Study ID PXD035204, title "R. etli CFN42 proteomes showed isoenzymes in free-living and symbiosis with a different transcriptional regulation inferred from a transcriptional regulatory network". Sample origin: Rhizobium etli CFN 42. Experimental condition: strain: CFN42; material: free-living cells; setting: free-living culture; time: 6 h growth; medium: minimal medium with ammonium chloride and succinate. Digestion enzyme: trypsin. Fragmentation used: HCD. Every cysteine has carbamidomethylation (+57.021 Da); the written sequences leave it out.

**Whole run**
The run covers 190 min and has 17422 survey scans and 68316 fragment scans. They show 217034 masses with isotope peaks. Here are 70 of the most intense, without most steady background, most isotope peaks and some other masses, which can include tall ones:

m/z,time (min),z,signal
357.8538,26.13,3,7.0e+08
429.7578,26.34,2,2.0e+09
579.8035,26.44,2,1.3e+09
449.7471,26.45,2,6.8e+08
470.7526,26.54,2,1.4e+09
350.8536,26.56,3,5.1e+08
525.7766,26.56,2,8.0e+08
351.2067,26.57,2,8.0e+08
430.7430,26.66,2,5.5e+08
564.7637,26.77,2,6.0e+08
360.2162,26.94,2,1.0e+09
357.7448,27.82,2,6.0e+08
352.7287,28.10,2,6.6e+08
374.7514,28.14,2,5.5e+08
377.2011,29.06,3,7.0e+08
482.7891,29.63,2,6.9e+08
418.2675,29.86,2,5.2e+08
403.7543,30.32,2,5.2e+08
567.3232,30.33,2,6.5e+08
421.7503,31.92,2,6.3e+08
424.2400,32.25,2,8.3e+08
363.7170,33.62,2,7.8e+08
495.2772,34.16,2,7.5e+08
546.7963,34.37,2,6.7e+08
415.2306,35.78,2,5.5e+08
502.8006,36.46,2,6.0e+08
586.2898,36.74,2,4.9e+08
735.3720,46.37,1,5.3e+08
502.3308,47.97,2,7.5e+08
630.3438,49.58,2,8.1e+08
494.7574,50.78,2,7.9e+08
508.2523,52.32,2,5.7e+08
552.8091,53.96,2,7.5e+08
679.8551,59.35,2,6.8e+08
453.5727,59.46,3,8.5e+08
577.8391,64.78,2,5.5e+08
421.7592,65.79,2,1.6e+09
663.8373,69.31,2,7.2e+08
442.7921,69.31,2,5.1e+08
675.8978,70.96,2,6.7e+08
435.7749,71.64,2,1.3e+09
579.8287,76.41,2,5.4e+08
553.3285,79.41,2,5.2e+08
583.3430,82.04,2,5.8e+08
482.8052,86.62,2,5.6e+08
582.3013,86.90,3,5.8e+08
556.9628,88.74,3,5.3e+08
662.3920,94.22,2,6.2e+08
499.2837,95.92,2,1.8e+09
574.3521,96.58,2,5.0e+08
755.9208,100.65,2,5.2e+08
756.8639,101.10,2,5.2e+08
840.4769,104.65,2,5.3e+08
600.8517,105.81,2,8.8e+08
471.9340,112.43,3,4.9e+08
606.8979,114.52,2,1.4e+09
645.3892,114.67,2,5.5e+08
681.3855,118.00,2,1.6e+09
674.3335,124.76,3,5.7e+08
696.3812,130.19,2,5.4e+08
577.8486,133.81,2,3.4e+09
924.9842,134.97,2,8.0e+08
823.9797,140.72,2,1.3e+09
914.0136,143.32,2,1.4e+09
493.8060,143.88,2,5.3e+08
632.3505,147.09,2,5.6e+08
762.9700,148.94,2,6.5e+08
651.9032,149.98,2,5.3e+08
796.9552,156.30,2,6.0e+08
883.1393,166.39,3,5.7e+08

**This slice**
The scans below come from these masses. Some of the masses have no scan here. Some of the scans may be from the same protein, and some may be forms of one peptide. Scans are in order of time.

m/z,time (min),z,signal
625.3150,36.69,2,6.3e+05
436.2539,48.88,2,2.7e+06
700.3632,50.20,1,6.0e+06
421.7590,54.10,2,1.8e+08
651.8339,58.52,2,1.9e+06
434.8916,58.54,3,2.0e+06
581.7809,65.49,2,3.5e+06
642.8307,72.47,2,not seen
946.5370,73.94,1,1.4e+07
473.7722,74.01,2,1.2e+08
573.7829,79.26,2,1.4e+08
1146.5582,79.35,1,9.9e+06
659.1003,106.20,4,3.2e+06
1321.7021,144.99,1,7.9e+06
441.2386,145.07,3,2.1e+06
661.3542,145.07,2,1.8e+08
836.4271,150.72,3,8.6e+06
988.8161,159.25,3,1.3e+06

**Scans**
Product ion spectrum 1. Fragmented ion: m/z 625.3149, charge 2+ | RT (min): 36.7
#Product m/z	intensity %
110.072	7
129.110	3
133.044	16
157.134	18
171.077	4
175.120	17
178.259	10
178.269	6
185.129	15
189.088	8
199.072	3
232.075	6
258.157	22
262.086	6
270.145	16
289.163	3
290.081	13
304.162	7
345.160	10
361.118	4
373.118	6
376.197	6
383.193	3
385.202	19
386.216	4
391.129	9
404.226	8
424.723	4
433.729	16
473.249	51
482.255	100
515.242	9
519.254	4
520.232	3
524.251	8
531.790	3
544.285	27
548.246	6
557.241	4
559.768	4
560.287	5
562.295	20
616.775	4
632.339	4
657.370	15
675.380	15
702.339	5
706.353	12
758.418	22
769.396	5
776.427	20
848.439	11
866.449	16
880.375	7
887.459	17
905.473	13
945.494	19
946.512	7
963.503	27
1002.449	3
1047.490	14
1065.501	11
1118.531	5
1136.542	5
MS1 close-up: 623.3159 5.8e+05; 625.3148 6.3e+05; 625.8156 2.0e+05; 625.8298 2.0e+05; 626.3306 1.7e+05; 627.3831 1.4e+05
Call: IACETLATTNR
Confidence: near certain, 99%
Not ruled out: none in contention
From: Methionine adenosyltransferase (metK, Q2KD94)
Assigned peaks: 133.044 [imm C(cam)] | 157.134 [a2] | 175.120 [y1] | 185.129 [b2] | 232.075 [AC internal] | 262.086 [CE-CO internal] | 289.163 [y2] | 290.081 [CE internal] | 345.160 [b3] | 361.118 [ACE internal] | 373.118 [CET-H2O internal] | 391.129 [CET internal] | 473.249 [y4-H2O] | 524.251 [y9-H2O++] | 544.285 [y5-H2O] | 557.241 [b5-H2O] | 559.768 [y10-H2O++] | 562.295 [y5] | 657.370 [y6-H2O] | 675.380 [y6] | 758.418 [y7-H2O] | 776.427 [y7] | 887.459 [y8-H2O] | 905.473 [y8] | 1047.490 [y9-H2O] | 1065.501 [y9] | 1118.531 [y10-H2O] | 1136.542 [y10]
Looks chimeric with: TSVPPHIDAGTR, charge 2, m/z 625.83; its peaks: 189.088 [b2] | 404.226 [y4] | 519.254 [y5] | 632.339 [y6] | 769.396 [y7] | 866.449 [y8] | 963.503 [y9]

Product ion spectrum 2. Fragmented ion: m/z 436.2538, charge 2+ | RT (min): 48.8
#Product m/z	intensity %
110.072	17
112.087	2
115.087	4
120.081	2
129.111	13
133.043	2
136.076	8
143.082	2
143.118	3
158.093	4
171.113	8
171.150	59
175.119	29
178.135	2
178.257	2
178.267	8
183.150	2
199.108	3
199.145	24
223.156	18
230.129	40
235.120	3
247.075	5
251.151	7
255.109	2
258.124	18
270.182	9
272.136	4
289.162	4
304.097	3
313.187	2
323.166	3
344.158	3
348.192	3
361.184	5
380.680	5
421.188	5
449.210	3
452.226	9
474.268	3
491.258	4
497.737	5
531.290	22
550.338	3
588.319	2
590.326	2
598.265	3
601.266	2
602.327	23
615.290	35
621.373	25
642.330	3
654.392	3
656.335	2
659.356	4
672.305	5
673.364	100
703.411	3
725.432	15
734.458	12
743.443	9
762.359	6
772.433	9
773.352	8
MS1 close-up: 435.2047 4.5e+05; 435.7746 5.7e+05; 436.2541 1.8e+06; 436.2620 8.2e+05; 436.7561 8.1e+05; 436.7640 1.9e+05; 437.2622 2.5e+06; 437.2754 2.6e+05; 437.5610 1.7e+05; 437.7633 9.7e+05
Call: VVAAGLADR
Confidence: near certain, 99%
Not ruled out: none in contention
From: Methionine adenosyltransferase (metK, Q2KD94)
Assigned peaks: 112.087 [imm R-NH3] | 115.087 [AA-CO internal] | 143.082 [AA internal] | 143.118 [VA-CO internal] | 158.093 [y1-NH3] | 171.113 [VA internal] | 171.150 [a2] | 175.119 [y1] | 199.145 [b2] | 270.182 [b3] | 272.136 [y2-H2O] | 313.187 [AAGL internal] | 344.158 [y3-NH3] | 361.184 [y3] | 474.268 [y4] | 531.290 [y5] | 602.327 [y6] | 656.335 [y7-NH3] | 673.364 [y7] | 772.433 [y8]

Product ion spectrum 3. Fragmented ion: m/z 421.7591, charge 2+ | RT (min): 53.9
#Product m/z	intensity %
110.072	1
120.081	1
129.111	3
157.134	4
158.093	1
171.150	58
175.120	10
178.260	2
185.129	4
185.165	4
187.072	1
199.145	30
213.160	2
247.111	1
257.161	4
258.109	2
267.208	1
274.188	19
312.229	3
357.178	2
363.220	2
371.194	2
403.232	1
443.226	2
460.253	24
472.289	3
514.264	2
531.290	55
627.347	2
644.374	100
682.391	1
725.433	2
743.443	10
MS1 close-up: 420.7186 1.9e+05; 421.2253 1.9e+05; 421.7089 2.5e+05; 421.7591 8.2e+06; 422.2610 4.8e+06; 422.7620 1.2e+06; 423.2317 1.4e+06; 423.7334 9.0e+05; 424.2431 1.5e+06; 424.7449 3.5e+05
Call: VVIAGEVR
Confidence: near certain, 99%
Not ruled out: none in contention
From: Methionine adenosyltransferase (metK, Q2KD94)
Assigned peaks: 157.134 [IA-CO internal] | 158.093 [y1-NH3] | 171.150 [a2] | 175.120 [y1] | 185.129 [IA internal] | 185.165 [VI-CO internal] | 187.072 [GE internal] | 199.145 [b2] | 213.160 [VI internal] | 257.161 [y2-NH3] | 258.109 [AGE internal] | 274.188 [y2] | 312.229 [b3] | 357.178 [AGEV internal] | 363.220 [y7-H2O++] | 371.194 [IAGE internal] | 403.232 [y3] | 443.226 [y4-NH3] | 460.253 [y4] | 514.264 [y5-NH3] | 531.290 [y5] | 627.347 [y6-NH3] | 644.374 [y6] | 725.433 [y7-H2O] | 743.443 [y7]

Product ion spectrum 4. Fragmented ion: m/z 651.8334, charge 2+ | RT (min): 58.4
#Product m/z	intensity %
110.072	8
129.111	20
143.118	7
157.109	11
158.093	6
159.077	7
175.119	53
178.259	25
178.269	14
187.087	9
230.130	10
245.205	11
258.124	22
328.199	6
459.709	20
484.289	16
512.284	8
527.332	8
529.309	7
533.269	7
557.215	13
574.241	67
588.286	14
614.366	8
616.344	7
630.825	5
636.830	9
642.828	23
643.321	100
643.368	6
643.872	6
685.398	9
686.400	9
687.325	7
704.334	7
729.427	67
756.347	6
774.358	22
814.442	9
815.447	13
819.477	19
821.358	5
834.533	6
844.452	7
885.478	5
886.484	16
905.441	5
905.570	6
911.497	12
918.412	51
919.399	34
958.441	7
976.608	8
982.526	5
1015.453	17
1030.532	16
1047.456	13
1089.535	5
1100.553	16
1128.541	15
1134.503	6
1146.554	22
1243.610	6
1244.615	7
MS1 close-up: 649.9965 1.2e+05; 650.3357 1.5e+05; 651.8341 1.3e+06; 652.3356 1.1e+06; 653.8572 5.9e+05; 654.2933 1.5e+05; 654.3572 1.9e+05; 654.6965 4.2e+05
Call: RGNMDLSPSGIR
Confidence: near certain, 99%
Not ruled out: none in contention
From: Methionine adenosyltransferase (metK, Q2KD94)
Assigned peaks: 157.109 [y1-H2O] | 158.093 [y1-NH3] | 175.119 [y1] | 328.199 [y3-NH3] | 512.284 [y5-NH3] | 529.309 [y5] | 557.215 [b5-NH3] | 574.241 [b5] | 616.344 [y6] | 642.828 [parent-H2O++] | 643.321 [parent-NH3++] | 687.325 [b6] | 729.427 [y7] | 756.347 [b7-H2O] | 774.358 [b7] | 844.452 [y8] | 958.441 [b9] | 1015.453 [b10] | 1089.535 [y10] | 1100.553 [a11] | 1128.541 [b11] | 1146.554 [y11]

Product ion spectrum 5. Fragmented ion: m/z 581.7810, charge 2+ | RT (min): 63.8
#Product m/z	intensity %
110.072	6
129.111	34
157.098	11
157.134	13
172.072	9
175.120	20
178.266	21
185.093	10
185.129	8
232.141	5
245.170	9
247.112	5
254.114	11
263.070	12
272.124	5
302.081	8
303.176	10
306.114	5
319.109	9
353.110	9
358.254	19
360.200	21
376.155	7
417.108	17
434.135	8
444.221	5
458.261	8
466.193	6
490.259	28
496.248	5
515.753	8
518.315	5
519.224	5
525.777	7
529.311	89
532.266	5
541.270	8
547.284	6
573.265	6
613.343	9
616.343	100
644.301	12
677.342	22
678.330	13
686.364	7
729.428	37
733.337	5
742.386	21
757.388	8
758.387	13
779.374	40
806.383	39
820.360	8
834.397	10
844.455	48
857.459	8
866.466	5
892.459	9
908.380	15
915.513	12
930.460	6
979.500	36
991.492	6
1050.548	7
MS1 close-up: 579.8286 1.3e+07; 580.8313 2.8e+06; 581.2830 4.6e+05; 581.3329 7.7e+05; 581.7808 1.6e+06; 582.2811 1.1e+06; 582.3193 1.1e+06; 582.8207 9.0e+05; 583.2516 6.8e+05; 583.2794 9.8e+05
Against scan 4, the neutral mass is about 140.10 Da lighter. Shared peaks include scan 4's y1, y5, y6, y7 and y8. Moved by the same mass: that scan's b5 to 434.135 (b4 here).
Call: GNM[+15.9949]DLSPSGIR
Confidence: near certain, 99%
Not ruled out: none in contention
From: Methionine adenosyltransferase (metK, Q2KD94)
Assigned peaks: 172.072 [b2] | 175.120 [y1] | 302.081 [b3-NH3] | 319.109 [b3] | 376.155 [M[+15.9949]DL internal] | 417.108 [b4-NH3] | 434.135 [b4] | 496.248 [y9++] | 529.311 [y5] | 573.265 [parent-NH3++] | 616.343 [y6] | 729.428 [y7] | 844.455 [y8] | 991.492 [y9]
Looks chimeric with: SPSITMTEAAR, charge 2, m/z 582.29; its peaks: 185.093 [b2] | 272.124 [b3] | 547.284 [y5] | 678.330 [y6] | 779.374 [y7] | 892.459 [y8]

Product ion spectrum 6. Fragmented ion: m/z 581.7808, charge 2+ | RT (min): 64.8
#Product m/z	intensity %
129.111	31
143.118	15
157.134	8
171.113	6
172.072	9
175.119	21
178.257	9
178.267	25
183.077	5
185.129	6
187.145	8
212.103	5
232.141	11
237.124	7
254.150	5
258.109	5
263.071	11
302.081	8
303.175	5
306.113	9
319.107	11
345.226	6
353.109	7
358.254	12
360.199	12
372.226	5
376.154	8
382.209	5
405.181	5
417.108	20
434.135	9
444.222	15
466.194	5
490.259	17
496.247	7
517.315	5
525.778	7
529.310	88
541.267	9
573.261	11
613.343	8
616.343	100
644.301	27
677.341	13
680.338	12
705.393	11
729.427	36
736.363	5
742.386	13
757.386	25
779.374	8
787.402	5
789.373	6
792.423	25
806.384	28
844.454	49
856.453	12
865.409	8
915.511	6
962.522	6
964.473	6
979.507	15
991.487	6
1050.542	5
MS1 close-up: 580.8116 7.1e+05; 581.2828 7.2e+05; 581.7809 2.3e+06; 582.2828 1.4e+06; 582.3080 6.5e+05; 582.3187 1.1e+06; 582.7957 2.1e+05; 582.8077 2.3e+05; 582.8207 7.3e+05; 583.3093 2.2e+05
The same precursor as scan 5. Shared peaks include that scan's b4, y1, y5, y6, y7, y8, y9 and y9++.
Call: GNM[+15.9949]DLSPSGIR
Confidence: near certain, 99%
Not ruled out: none in contention
From: Methionine adenosyltransferase (metK, Q2KD94)
Assigned peaks: 143.118 [GI-CO internal] | 171.113 [GI internal] | 172.072 [b2] | 175.119 [y1] | 263.071 [M[+15.9949]D internal] | 302.081 [b3-NH3] | 319.107 [b3] | 345.226 [y3] | 376.154 [M[+15.9949]DL internal] | 417.108 [b4-NH3] | 434.135 [b4] | 496.247 [y9++] | 529.310 [y5] | 616.343 [y6] | 729.427 [y7] | 844.454 [y8] | 991.487 [y9]

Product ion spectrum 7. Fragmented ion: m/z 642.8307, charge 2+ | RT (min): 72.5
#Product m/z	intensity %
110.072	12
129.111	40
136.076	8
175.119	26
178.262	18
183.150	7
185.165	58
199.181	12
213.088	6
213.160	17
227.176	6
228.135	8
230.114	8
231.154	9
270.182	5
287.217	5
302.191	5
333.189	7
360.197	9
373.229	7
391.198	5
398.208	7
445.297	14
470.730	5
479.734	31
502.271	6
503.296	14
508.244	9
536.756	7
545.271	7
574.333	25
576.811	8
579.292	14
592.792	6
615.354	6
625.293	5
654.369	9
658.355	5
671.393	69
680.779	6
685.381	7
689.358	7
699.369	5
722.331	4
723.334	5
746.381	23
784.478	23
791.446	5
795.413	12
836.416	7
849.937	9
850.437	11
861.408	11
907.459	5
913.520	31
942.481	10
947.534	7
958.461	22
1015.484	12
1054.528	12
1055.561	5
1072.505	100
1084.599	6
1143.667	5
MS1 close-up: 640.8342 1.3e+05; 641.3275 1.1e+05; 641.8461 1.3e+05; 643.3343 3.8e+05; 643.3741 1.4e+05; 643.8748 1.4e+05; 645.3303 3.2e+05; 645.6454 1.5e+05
Call: VIGGPDGDAGLTGR
Confidence: near certain, 99%
Not ruled out: none in contention
From: Methionine adenosyltransferase (metK, Q2KD94)
Assigned peaks: 175.119 [y1] | 185.165 [a2] | 213.088 [PD internal] | 213.160 [b2] | 228.135 [IGG internal] | 270.182 [b3] | 333.189 [y3] | 470.730 [y10-H2O++] | 479.734 [y10++] | 503.296 [y5] | 508.244 [y11++] | 536.756 [y12++] | 574.333 [y6] | 689.358 [y7] | 746.381 [y8] | 861.408 [y9] | 958.461 [y10] | 1015.484 [y11] | 1072.505 [y12]

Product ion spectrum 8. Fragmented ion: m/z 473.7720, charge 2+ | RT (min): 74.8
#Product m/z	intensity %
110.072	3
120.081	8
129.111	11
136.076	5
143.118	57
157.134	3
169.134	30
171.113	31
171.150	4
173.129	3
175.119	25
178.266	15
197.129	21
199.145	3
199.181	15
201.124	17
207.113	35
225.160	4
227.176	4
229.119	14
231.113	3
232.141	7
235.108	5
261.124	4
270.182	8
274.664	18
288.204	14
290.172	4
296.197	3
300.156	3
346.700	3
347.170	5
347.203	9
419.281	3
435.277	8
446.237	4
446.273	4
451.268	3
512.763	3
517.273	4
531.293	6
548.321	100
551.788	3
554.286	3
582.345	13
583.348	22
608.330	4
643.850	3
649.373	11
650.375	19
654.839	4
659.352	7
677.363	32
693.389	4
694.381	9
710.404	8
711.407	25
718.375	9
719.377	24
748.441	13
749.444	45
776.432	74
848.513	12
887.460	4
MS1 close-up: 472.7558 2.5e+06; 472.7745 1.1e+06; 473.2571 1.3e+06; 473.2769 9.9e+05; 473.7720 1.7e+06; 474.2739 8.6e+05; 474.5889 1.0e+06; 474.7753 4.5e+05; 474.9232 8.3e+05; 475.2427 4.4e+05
Call: AVVEPYIR
Confidence: near certain, 99%
Not ruled out: none in contention
From: Methionine adenosyltransferase (metK, Q2KD94)
Assigned peaks: 136.076 [imm Y] | 143.118 [a2] | 171.113 [b2] | 171.150 [VV-CO internal] | 175.119 [y1] | 199.145 [VV internal] | 201.124 [VE-CO internal] | 229.119 [VE internal] | 261.124 [PY internal] | 270.182 [b3] | 274.664 [y4++] | 288.204 [y2] | 451.268 [y3] | 531.293 [y4-NH3] | 548.321 [y4] | 677.363 [y5] | 776.432 [y6]

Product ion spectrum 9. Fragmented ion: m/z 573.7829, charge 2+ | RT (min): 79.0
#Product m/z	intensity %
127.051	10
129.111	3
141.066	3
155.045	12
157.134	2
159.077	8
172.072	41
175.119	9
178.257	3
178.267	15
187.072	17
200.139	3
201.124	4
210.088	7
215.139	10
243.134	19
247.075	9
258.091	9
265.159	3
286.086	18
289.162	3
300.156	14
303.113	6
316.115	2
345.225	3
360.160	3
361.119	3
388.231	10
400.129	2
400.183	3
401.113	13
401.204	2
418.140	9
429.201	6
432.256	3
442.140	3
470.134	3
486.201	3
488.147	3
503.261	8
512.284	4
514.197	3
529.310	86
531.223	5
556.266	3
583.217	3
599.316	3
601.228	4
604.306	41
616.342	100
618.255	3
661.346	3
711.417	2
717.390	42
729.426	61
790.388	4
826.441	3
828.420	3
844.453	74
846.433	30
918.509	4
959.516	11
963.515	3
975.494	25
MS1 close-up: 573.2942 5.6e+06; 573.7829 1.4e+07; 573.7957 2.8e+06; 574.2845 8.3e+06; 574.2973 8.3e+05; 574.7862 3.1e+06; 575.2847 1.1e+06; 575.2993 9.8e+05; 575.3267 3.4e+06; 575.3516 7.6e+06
Against scan 6, this peptide measures about 16.00 Da lighter. The peaks in common include scan 6's b2, y1, y3, y5, y6, y7 and y8. Moved by the same mass: scan 6's b3 to 303.113, b4 to 418.140, y9 to 975.494.
Call: GNMDLSPSGIR
Confidence: near certain, 99%
Not ruled out: none in contention
From: Methionine adenosyltransferase (metK, Q2KD94)
Assigned peaks: 155.045 [b2-NH3] | 172.072 [b2] | 175.119 [y1] | 201.124 [LS internal] | 247.075 [MD internal] | 265.159 [y5++] | 286.086 [b3-NH3] | 303.113 [b3] | 345.225 [y3] | 360.160 [MDL internal] | 361.119 [NMD internal] | 400.129 [b4-H2O] | 401.113 [b4-NH3] | 418.140 [b4] | 432.256 [y4] | 512.284 [y5-NH3] | 514.197 [b5-NH3] | 529.310 [y5] | 531.223 [b5] | 599.316 [y6-NH3] | 601.228 [b6-NH3] | 616.342 [y6] | 618.255 [b6] | 711.417 [y7-H2O] | 729.426 [y7] | 826.441 [y8-H2O] | 844.453 [y8] | 975.494 [y9]

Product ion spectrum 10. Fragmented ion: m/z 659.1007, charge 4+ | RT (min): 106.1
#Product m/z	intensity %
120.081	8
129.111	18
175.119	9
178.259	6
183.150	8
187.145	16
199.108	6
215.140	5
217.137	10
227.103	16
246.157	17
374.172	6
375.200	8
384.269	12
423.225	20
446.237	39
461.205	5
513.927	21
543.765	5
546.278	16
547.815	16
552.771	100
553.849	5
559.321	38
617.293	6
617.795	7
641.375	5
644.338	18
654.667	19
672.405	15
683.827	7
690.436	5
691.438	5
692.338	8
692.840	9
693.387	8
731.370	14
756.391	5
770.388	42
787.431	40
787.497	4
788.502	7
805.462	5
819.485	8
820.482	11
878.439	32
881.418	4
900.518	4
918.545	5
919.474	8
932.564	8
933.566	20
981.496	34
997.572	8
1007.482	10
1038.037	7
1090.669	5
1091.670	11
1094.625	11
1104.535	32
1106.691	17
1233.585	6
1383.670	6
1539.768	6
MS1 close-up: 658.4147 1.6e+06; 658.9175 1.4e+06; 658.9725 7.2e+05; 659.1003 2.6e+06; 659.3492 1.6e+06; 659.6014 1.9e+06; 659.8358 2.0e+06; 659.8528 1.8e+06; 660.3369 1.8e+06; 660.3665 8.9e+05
Call: no reliable match

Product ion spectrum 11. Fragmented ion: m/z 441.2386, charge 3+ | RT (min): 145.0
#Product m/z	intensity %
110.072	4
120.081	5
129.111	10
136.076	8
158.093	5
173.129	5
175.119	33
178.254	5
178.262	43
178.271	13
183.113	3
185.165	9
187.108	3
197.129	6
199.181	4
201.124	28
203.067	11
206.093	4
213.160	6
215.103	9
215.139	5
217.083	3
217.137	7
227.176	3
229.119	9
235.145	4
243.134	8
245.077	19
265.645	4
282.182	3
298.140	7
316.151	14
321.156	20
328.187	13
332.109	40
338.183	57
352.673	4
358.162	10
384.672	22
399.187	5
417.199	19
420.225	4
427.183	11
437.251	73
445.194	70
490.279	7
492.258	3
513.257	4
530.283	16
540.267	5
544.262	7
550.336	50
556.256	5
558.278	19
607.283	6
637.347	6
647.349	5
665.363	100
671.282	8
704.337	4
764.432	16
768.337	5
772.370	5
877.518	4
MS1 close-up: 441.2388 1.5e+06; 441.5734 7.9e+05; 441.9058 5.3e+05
Call: ISDEIVDLVYR
Confidence: near certain, 99%
Not ruled out: none in contention
From: Methionine adenosyltransferase (metK, Q2KD94)
Assigned peaks: 136.076 [imm Y] | 158.093 [y1-NH3] | 173.129 [a2] | 175.119 [y1] | 183.113 [b2-H2O] | 185.165 [IV-CO internal] | 187.108 [VD-CO internal] | 201.124 [b2] | 203.067 [SD internal] | 213.160 [IV internal] | 215.103 [VD internal] | 215.139 [EI-CO internal] | 217.083 [DE-CO internal] | 229.119 [DL internal] | 243.134 [EI internal] | 245.077 [DE internal] | 298.140 [b3-H2O] | 316.151 [b3] | 321.156 [y2-NH3] | 328.187 [IVD internal] | 332.109 [SDE internal] | 338.183 [y2] | 358.162 [DEI internal] | 417.199 [a4] | 420.225 [y3-NH3] | 427.183 [b4-H2O] | 437.251 [y3] | 445.194 [b4] | 530.283 [a5] | 540.267 [b5-H2O] | 550.336 [y4] | 558.278 [b5] | 647.349 [y5-H2O] | 665.363 [y5] | 764.432 [y6] | 772.370 [b7] | 877.518 [y7]

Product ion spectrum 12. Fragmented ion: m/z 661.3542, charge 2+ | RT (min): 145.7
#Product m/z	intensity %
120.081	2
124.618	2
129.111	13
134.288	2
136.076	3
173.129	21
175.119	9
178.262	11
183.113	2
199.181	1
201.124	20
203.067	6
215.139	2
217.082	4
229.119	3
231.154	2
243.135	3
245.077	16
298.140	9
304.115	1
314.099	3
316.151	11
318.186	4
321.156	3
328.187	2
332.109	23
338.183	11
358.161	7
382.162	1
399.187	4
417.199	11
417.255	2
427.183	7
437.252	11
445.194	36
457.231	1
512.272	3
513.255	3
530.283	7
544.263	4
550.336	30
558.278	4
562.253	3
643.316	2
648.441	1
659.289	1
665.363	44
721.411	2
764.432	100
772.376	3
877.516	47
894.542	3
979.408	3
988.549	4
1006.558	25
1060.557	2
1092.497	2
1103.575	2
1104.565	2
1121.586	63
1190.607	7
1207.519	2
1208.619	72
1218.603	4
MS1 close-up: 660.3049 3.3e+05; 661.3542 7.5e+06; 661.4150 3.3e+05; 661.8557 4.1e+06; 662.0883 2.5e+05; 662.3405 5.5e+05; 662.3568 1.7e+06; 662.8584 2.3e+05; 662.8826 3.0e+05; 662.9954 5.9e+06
The same neutral mass as scan 11, at another charge. Shared peaks include that scan's b7, y1, y2, y3, y4, y5, y6 and y7.
Call: ISDEIVDLVYR
Confidence: near certain, 99%
Not ruled out: none in contention
From: Methionine adenosyltransferase (metK, Q2KD94)
Assigned peaks: 136.076 [imm Y] | 173.129 [a2] | 175.119 [y1] | 183.113 [b2-H2O] | 201.124 [b2] | 203.067 [SD internal] | 215.139 [EI-CO internal] | 217.082 [DE-CO internal] | 229.119 [DL internal] | 243.135 [EI internal] | 245.077 [DE internal] | 298.140 [b3-H2O] | 314.099 [SDE-H2O internal] | 316.151 [b3] | 321.156 [y2-NH3] | 328.187 [IVD internal] | 332.109 [SDE internal] | 338.183 [y2] | 358.161 [DEI internal] | 417.199 [a4] | 427.183 [b4-H2O] | 437.252 [y3] | 445.194 [b4] | 457.231 [DEIV internal] | 530.283 [a5] | 550.336 [y4] | 558.278 [b5] | 665.363 [y5] | 764.432 [y6] | 772.376 [b7] | 877.516 [y7] | 988.549 [y8-H2O] | 1006.558 [y8] | 1103.575 [y9-H2O] | 1104.565 [y9-NH3] | 1121.586 [y9] | 1190.607 [y10-H2O] | 1208.619 [y10]

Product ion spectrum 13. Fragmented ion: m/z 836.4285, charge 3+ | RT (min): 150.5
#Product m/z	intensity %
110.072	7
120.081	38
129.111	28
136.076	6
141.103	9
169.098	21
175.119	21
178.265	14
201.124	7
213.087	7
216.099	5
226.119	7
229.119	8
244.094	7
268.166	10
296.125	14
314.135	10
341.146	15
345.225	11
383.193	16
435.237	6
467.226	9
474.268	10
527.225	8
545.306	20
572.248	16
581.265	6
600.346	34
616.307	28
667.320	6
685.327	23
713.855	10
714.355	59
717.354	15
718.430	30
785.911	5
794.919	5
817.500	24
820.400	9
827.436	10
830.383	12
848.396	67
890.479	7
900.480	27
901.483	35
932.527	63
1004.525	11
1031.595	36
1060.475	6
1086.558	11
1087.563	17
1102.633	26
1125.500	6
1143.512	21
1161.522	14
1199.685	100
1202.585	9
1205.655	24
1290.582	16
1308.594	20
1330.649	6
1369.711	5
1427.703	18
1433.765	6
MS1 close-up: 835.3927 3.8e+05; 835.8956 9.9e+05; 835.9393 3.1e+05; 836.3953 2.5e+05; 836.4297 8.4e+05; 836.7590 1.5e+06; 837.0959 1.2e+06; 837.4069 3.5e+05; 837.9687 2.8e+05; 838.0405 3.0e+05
Call: not identified

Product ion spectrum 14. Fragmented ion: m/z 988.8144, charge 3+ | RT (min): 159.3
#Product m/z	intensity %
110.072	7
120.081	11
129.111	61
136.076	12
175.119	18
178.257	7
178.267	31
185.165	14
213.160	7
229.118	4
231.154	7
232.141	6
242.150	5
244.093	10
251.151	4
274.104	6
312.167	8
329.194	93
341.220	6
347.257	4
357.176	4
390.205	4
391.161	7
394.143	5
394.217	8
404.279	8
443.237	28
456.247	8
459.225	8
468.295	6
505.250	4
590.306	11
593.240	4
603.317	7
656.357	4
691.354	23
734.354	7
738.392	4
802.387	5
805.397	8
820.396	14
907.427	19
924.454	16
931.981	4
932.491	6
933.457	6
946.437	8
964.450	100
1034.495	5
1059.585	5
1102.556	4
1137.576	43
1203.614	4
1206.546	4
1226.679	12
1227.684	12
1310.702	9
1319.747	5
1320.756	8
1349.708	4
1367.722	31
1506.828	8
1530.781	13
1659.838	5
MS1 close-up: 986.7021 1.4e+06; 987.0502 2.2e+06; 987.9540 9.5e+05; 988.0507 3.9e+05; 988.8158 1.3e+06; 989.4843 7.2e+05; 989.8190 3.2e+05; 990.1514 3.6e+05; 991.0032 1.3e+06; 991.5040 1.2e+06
Call: not identified

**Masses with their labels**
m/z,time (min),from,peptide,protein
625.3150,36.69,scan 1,IACETLATTNR,metK
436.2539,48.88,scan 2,VVAAGLADR,metK
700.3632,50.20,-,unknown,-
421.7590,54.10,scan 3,VVIAGEVR,metK
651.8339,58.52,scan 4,RGNMDLSPSGIR,metK
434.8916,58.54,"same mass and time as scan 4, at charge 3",RGNMDLSPSGIR,metK
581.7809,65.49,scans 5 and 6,GNM[+15.9949]DLSPSGIR,metK
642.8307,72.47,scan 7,VIGGPDGDAGLTGR,metK
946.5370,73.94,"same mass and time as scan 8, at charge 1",AVVEPYIR,metK
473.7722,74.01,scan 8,AVVEPYIR,metK
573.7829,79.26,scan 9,GNMDLSPSGIR,metK
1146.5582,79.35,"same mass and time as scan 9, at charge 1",GNMDLSPSGIR,metK
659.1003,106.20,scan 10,unknown,-
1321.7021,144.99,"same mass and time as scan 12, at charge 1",ISDEIVDLVYR,metK
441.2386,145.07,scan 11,ISDEIVDLVYR,metK
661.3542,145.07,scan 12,ISDEIVDLVYR,metK
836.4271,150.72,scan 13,unknown,-
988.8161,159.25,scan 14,unknown,-

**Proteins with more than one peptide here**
- Scans 1, 2, 3, 4, 5, 6, 7, 8, 9, 11 and 12: 8 peptides of Methionine adenosyltransferase (metK, Q2KD94). These scans cover residues 24-34, 48-66, 226-233, 256-269, 310-318 and 356-367 of its 417 residues.